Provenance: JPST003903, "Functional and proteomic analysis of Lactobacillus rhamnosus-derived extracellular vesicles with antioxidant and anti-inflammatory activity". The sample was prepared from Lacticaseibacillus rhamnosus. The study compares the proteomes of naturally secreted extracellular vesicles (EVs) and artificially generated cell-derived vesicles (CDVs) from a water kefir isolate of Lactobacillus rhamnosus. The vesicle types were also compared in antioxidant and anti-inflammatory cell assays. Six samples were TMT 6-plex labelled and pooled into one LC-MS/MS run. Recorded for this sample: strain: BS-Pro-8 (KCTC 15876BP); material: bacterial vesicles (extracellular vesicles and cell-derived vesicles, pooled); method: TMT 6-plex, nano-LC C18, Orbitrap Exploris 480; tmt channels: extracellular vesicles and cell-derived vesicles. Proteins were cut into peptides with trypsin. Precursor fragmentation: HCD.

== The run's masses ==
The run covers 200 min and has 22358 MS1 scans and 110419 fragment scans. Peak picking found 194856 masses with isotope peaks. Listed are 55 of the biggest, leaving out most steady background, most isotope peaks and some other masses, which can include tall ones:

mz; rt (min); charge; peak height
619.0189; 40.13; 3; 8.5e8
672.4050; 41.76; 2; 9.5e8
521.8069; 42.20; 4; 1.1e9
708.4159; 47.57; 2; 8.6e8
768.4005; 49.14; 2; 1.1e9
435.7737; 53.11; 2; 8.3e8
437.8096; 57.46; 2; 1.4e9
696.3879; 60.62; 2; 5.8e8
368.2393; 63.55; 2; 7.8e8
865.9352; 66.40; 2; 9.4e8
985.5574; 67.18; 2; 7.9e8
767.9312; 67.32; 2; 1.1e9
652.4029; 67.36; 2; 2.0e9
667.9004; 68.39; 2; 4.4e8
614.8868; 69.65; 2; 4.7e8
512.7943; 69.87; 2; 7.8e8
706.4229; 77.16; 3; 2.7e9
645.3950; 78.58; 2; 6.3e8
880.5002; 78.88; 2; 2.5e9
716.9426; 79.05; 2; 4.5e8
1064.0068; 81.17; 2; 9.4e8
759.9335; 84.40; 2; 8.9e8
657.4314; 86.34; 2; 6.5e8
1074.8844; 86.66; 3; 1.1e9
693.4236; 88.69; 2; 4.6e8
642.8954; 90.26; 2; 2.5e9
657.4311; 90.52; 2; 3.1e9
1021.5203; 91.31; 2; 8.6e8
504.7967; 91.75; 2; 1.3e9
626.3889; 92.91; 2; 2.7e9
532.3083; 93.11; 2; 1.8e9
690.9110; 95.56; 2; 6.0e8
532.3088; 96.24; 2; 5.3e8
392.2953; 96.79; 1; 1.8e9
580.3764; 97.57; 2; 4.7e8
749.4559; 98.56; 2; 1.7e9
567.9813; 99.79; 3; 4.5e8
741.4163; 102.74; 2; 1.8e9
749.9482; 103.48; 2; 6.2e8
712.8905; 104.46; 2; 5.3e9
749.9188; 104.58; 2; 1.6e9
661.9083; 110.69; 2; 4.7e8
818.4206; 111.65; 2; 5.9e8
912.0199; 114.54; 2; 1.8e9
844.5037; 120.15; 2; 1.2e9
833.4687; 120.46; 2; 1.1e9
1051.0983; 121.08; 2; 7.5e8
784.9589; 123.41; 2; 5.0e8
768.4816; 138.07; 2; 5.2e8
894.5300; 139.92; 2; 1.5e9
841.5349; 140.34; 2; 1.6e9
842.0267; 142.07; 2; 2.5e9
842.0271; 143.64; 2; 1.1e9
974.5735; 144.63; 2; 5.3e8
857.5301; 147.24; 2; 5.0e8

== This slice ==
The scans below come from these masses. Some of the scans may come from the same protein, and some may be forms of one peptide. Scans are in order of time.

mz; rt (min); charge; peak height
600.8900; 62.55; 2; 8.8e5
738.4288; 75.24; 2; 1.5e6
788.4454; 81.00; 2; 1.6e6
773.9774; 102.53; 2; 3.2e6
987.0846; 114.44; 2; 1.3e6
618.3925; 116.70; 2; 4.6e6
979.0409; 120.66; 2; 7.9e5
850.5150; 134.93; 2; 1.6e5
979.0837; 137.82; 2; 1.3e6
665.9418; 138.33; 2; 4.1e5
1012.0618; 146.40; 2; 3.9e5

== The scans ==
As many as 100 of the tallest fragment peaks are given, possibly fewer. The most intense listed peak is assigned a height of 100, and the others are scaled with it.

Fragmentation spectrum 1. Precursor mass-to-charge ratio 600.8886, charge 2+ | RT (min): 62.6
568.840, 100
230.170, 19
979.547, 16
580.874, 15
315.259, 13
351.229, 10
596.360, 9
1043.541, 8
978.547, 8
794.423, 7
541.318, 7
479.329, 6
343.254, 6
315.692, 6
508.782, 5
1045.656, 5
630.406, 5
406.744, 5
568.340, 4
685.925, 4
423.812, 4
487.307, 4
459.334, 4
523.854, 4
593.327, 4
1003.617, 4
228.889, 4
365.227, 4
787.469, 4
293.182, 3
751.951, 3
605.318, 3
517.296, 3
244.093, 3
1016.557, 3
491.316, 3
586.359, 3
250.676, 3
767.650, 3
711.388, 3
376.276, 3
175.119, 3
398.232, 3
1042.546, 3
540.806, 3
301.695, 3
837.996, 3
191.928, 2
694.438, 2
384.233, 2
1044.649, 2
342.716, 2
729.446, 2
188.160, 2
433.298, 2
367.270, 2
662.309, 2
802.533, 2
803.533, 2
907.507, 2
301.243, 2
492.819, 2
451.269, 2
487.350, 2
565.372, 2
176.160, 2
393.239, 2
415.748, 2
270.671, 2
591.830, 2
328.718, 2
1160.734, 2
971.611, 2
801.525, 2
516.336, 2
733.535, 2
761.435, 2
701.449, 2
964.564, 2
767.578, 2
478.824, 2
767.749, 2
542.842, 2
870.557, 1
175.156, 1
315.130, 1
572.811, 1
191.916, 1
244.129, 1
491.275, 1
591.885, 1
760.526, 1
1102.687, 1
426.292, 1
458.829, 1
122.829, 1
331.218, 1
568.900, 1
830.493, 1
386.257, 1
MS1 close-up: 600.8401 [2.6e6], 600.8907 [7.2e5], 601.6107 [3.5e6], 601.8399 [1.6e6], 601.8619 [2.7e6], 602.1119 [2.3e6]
Rank 1: unidentified

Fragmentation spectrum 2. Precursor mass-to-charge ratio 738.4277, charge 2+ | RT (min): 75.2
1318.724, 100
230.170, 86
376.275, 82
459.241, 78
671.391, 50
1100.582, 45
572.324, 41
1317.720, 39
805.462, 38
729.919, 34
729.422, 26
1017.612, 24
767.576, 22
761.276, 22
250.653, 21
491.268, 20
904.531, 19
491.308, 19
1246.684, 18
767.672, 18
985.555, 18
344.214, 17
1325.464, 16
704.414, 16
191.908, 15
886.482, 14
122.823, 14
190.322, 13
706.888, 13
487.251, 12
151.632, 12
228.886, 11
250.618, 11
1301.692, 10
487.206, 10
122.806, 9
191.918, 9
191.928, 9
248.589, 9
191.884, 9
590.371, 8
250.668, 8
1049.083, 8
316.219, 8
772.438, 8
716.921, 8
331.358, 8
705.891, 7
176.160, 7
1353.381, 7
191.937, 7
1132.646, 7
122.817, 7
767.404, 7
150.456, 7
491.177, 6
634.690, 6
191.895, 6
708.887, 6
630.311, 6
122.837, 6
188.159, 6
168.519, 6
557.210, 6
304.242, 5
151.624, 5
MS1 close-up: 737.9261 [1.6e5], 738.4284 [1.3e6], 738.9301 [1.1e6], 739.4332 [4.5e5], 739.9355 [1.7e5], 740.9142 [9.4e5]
Rank 1: [+229.1629]-NDLVTNVDK[+229.1629] (prob. 0.99)
From: Fructose 1,6-bisphosphatase (BWR10_06315, A0A179XSA5)
Ions assigned: intact tag (230.170) | y1 (376.275) | b2 (459.241) | b4 (671.391) | b8 (1100.582) | b3 (572.324) | y5 (805.462) | p-NH3++ (729.919) | p-H2O++ (729.422) | y7 (1017.612) | y6 (904.531) | y2 (491.308) | b7 (985.555) | b1 (344.214) | y4 (704.414) | b6 (886.482) | y3 (590.371) | a1 (316.219) | b5 (772.438) | y8 (1132.646)

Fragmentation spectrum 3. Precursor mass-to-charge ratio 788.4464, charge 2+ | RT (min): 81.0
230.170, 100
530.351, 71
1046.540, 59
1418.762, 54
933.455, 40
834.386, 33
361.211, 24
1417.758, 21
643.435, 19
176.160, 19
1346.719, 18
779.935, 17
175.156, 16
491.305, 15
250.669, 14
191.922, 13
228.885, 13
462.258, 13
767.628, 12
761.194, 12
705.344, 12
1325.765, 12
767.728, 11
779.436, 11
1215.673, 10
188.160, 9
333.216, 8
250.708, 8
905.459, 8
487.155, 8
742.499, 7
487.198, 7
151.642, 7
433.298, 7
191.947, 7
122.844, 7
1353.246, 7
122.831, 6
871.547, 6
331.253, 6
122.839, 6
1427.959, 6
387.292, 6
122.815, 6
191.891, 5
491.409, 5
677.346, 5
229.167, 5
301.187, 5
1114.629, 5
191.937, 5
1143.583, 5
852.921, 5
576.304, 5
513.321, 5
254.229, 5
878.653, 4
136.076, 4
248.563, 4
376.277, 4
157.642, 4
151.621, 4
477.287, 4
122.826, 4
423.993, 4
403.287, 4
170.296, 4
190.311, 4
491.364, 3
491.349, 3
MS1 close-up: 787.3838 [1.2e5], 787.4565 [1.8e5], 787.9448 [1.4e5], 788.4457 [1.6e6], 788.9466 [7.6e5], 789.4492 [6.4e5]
Rank 1: unidentified

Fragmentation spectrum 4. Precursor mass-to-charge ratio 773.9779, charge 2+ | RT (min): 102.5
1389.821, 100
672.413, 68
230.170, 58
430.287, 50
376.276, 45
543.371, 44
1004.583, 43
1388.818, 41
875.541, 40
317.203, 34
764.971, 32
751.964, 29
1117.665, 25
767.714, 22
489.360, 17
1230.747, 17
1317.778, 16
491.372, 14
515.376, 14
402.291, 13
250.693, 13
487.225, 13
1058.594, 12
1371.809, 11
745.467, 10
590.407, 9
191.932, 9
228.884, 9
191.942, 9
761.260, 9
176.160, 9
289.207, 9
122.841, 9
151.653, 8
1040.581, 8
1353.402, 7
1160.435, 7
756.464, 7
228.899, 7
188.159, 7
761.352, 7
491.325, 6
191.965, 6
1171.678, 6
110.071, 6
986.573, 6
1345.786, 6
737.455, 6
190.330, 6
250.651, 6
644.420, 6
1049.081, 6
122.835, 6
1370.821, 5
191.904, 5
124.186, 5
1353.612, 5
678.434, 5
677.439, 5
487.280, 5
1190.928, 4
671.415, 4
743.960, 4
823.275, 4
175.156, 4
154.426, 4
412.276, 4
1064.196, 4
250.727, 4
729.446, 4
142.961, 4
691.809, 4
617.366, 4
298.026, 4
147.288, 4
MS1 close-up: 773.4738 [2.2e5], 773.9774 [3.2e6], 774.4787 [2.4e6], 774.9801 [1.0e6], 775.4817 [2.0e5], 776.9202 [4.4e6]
Rank 1: [+229.1629]-SLIETPSTLK[+229.1629] (prob. 0.99)
From: Potassium transporter (CYJ91_08960, A0AAP8J0X0)
Ions assigned: b4 (672.413) | intact tag (230.170) | b2 (430.287) | y1 (376.276) | b3 (543.371) | y7 (1004.583) | y6 (875.541) | b1 (317.203) | p-H2O++ (764.971) | y8 (1117.665) | y2 (489.360) | y9 (1230.747) | a3 (515.376) | a2 (402.291) | b8 (1058.594) | y3 (590.407) | a1 (289.207) | b8-H2O (1040.581) | b9 (1171.678) | y7-H2O (986.573) | a4 (644.420) | y4 (677.439) | b2-H2O (412.276)

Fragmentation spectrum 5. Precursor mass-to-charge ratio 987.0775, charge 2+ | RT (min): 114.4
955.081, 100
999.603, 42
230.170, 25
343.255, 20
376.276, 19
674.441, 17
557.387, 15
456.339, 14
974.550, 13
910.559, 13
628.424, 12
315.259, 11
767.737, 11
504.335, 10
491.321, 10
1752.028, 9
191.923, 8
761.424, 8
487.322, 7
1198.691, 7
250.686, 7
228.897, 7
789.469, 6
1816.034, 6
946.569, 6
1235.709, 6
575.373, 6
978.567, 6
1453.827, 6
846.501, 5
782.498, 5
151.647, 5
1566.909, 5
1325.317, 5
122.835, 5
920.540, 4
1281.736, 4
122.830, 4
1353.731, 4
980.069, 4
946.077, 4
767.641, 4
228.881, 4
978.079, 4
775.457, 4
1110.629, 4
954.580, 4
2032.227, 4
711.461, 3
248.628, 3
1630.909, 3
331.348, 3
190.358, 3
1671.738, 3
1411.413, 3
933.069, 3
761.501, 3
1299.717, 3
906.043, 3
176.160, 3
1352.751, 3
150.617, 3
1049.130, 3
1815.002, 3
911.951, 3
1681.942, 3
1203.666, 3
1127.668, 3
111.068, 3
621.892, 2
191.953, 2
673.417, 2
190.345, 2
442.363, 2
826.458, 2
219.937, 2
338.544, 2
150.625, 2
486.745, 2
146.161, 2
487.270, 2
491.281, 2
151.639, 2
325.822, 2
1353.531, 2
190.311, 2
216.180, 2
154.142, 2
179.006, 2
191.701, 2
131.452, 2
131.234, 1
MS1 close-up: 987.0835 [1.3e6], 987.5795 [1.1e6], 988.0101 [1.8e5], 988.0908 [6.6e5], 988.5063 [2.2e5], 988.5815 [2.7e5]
Rank 1: [+229.1629]-ILTAM[+15.9949]AQPLDVAQK[+229.1629] (prob. 0.99)
From: Fructose 1,6-bisphosphatase (BWR10_06315, A0A179XSA5)
Ions assigned: p-CH4SO++ (955.081) | y7 (999.603) | intact tag (230.170) | b1 (343.255) | y1 (376.276) | y4 (674.441) | b3 (557.387) | b2 (456.339) | b7 (974.550) | b7-CH4SO (910.559) | b4 (628.424) | a1 (315.259) | y2 (504.335) | y9 (1198.691) | y5 (789.469) | y3 (575.373) | p-NH3++ (978.567) | y12-CH4SO (1453.827) | b6 (846.501) | b6-CH4SO (782.498) | y13-CH4SO (1566.909) | y10-CH4SO (1281.736) | p-H2O++ (978.079) | b5 (775.457) | y8-NH3 (1110.629) | b5-CH4SO (711.461) | y13 (1630.909) | b10 (1299.717) | y8 (1127.668)

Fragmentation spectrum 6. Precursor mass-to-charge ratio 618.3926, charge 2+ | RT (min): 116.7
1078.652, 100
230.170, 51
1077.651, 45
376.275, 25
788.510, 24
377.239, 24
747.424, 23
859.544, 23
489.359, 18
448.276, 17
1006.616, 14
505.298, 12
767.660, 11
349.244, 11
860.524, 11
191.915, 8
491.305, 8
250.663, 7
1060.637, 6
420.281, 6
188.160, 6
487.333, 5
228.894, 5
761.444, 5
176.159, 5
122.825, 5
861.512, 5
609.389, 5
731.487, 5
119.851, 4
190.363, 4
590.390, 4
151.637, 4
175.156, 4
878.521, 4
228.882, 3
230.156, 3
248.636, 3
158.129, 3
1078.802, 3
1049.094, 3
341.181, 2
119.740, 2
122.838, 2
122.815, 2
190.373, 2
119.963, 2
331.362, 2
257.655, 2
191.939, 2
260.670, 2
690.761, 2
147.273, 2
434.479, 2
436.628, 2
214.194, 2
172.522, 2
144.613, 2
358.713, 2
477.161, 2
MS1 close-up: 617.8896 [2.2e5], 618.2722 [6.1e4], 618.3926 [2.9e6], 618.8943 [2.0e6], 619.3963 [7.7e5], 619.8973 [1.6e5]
Rank 1: [+229.1629]-FAGLELK[+229.1629] (prob. 0.95)
From: Potassium transporter (CYJ91_08960, A0AAP8J0X0)
Ions assigned: intact tag (230.170) | y1 (376.275) | y5 (788.510) | b1 (377.239) | b5 (747.424) | y6 (859.544) | y2 (489.359) | b2 (448.276) | b3 (505.298) | a1 (349.244) | a2 (420.281) | p-H2O++ (609.389) | y4 (731.487)

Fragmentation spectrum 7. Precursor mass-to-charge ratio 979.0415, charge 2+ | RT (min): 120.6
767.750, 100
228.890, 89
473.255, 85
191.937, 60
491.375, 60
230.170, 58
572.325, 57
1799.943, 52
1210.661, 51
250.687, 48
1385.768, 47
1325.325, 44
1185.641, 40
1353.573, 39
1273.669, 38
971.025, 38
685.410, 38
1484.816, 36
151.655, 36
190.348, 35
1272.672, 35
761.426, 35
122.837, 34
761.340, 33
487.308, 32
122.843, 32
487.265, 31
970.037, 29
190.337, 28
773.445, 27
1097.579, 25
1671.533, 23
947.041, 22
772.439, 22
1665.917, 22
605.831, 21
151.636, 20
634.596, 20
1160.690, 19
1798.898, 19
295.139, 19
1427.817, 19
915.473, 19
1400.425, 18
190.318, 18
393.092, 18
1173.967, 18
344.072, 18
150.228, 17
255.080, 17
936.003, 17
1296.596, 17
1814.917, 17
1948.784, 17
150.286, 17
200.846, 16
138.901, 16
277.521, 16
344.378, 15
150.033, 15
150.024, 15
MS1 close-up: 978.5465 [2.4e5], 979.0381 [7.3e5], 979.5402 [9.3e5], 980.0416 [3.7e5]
Rank 1: [+229.1629]-NEVLSGGPNLPVTFAGR (prob. 0.90)
From: Fructose 1,6-bisphosphatase (BWR10_06315, A0A179XSA5)
Ions assigned: b2 (473.255) | intact tag (230.170) | b3 (572.325) | b10 (1210.661) | y14 (1385.768) | y12 (1185.641) | y13 M+1 (1273.669) | b4 (685.410) | y15 (1484.816) | y13 (1272.672) | p-H2O++ (970.037) | b9 (1097.579) | b5 (772.439)

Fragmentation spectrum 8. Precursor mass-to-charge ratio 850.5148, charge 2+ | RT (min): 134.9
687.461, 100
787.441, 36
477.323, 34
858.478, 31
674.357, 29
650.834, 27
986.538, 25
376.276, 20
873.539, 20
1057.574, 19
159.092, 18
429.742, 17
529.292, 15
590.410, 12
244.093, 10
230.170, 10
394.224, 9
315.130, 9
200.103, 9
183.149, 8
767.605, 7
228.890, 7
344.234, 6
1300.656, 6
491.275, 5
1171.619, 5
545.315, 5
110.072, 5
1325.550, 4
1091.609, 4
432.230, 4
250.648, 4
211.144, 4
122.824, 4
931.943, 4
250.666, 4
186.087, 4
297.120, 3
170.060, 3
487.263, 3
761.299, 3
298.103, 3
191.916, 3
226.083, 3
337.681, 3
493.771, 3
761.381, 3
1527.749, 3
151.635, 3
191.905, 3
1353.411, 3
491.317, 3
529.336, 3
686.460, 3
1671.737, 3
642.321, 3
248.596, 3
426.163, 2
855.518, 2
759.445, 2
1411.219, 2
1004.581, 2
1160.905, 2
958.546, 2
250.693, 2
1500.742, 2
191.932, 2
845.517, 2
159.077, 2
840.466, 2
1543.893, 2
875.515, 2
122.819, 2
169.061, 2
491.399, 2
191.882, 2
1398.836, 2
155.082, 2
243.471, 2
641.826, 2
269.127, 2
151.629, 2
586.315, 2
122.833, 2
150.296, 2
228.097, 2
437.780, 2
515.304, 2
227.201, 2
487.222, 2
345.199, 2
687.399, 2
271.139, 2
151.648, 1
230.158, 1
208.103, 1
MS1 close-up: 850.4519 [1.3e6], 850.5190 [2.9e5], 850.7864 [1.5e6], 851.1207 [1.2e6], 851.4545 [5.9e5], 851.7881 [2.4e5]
Rank 1: unidentified
A peptide near this m/z would explain some peaks: [+229.1629]-SDIEIAQANEASSMWPITK[+229.1629] [z=3] - y1 (376.276) | b2 (432.230) | y2 (477.323) | b3 (545.315) | y3 (590.410) | b4 (674.357) | y4 (687.461) | b5 (787.441) | b6 (858.478) | y5 (873.539) | b7 (986.538) | y6 (1004.581) | b8 (1057.574) | y7 (1091.609) | b9 (1171.619) | b10 (1300.656)

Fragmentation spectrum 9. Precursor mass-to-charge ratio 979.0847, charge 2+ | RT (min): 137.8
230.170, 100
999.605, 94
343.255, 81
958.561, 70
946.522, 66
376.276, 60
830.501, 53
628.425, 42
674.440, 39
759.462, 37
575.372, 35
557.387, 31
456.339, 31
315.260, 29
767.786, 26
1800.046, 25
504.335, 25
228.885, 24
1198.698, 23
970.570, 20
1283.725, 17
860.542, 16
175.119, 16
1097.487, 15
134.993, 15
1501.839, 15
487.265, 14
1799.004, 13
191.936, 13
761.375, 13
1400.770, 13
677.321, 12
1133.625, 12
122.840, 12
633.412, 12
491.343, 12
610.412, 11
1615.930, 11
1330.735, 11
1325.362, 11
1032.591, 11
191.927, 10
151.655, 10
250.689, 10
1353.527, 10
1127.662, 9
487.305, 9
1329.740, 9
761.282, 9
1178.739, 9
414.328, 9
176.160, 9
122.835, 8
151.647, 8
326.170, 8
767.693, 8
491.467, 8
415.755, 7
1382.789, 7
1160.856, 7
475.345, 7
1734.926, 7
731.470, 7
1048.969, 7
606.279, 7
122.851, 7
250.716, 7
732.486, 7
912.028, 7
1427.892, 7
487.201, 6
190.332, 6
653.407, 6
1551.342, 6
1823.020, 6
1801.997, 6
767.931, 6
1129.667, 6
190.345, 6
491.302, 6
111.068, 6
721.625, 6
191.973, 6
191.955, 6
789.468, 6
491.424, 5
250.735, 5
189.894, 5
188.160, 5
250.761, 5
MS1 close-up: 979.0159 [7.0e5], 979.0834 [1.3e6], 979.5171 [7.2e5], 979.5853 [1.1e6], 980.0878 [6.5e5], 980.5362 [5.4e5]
Relative to scan 5, this peptide measures about 15.99 Da lighter. Recurring here: scan 5's y1, y2, y3, y4, y5, y7, y8 and y9. Moved by the same mass: that scan's b5 to 759.462, b6 to 830.501, b7 to 958.561, b10 to 1283.725.
Rank 1: [+229.1629]-ILTAMAQPLDVAQK[+229.1629] (prob. 0.99)
From: Fructose 1,6-bisphosphatase (BWR10_06315, A0A179XSA5)
Ions assigned: intact tag (230.170) | y7 (999.605) | b1 (343.255) | b7 (958.561) | y1 (376.276) | b6 (830.501) | b4 (628.425) | y4 (674.440) | b5 (759.462) | y3 (575.372) | b3 (557.387) | b2 (456.339) | a1 (315.260) | y2 (504.335) | y9 (1198.698) | p-NH3++ (970.570) | b10 (1283.725) | y12 (1501.839) | y11 (1400.770) | b4-H2O (610.412) | y10 M+1 (1330.735) | y8 (1127.662) | y2-NH3 (487.305) | y10 (1329.740) | PLD internal (326.170) | b11 (1382.789) | a5 (731.470) | y7-H2O++ (491.302) | y5 (789.468)

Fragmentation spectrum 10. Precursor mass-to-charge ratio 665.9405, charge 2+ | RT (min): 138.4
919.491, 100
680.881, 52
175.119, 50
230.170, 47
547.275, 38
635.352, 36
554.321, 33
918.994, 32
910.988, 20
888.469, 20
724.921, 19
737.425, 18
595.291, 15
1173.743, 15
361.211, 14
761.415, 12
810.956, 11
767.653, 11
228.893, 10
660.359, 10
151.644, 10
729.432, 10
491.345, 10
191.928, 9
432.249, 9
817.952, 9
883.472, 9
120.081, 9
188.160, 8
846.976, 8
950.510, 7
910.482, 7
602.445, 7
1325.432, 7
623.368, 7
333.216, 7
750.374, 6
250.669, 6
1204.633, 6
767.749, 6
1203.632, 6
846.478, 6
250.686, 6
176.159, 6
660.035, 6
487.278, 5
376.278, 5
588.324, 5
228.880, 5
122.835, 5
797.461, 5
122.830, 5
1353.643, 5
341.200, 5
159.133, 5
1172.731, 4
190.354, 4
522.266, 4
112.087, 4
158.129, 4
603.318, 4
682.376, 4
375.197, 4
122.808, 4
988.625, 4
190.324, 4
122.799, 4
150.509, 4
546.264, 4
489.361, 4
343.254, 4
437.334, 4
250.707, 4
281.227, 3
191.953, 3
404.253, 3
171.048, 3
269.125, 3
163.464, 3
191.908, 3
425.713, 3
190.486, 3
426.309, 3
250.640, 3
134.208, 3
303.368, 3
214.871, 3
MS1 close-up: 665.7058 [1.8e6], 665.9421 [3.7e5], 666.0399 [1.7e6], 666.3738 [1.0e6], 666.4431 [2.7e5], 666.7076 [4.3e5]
Rank 1: [+229.1629]-LGITDLLK[+229.1629] (prob. 0.90)
From: Bacteriocin ABC transporter ATP-binding protein (BWR10_06835, A0AAP7FZ48)
Ions assigned: intact tag (230.170) | b5 (729.432) | y3 (602.445) | y1 (376.278) | y7 (988.625) | y2 (489.361) | b1 (343.254)
Probably mixed in: [+229.1629]-MADLLDK[+229.1629]DIFAER [z=3] - y1 (175.119) | y3 (375.197) | b2 (432.249) | y4 (522.266) | b3 (547.275) | y5 (635.352) | b4 (660.359) | y6 (750.374) | b6 (888.469)

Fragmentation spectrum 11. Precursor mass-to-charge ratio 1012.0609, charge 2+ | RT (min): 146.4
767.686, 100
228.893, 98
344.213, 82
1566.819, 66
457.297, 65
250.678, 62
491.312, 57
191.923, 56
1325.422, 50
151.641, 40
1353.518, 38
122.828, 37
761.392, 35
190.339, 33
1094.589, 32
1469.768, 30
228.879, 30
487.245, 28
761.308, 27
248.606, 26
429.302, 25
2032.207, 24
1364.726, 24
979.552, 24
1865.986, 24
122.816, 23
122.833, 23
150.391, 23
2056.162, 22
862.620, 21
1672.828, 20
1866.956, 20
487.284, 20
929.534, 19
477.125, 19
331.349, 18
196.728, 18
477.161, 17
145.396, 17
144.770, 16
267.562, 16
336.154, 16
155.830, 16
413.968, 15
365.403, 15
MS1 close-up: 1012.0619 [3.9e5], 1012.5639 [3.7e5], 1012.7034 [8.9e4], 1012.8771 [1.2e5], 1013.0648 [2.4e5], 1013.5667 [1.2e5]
Rank 1: [+229.1629]-NLPFIDDITVSQIYR (prob. 0.80)
From: Potassium transporter (CYJ91_08960, A0AAP8J0X0), if the peptide is right
Ions assigned: b1 (344.213) | y13 (1566.819) | b2 (457.297) | y9 (1094.589) | y12 (1469.768) | a2 (429.302) | y8 (979.552) | b6 (929.534)

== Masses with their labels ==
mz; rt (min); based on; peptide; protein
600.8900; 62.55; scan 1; unlabelled; -
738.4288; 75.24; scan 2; [+229.1629]-NDLVTNVDK[+229.1629]; Fructose 1,6-bisphosphatase (A0A179XSA5)
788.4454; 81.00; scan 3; unlabelled; -
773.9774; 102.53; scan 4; [+229.1629]-SLIETPSTLK[+229.1629]; Potassium transporter (A0AAP8J0X0)
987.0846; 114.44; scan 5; [+229.1629]-ILTAM[+15.9949]AQPLDVAQK[+229.1629]; Fructose 1,6-bisphosphatase (A0A179XSA5)
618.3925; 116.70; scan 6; [+229.1629]-FAGLELK[+229.1629]; Potassium transporter (A0AAP8J0X0)
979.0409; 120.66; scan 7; [+229.1629]-NEVLSGGPNLPVTFAGR; Fructose 1,6-bisphosphatase (A0A179XSA5)
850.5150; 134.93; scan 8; unlabelled; -
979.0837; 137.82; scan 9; [+229.1629]-ILTAMAQPLDVAQK[+229.1629]; Fructose 1,6-bisphosphatase (A0A179XSA5)
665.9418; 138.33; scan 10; [+229.1629]-LGITDLLK[+229.1629]; Bacteriocin ABC transporter ATP-binding protein (A0AAP7FZ48)
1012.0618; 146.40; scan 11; [+229.1629]-NLPFIDDITVSQIYR (uncertain); Potassium transporter (A0AAP8J0X0), if the peptide is right

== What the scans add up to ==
- Scans 2, 5, 7 and 9: 3 peptides of Fructose 1,6-bisphosphatase (BWR10_06315, A0A179XSA5). These scans cover residues 23-36, 40-48 and 126-142 of its 264 residues.
- Scans 4 and 6: 2 peptides of Potassium transporter (CYJ91_08960, A0AAP8J0X0). These scans cover residues 521-530 and 549-555 of its 609 residues. Scan 11 may belong here too.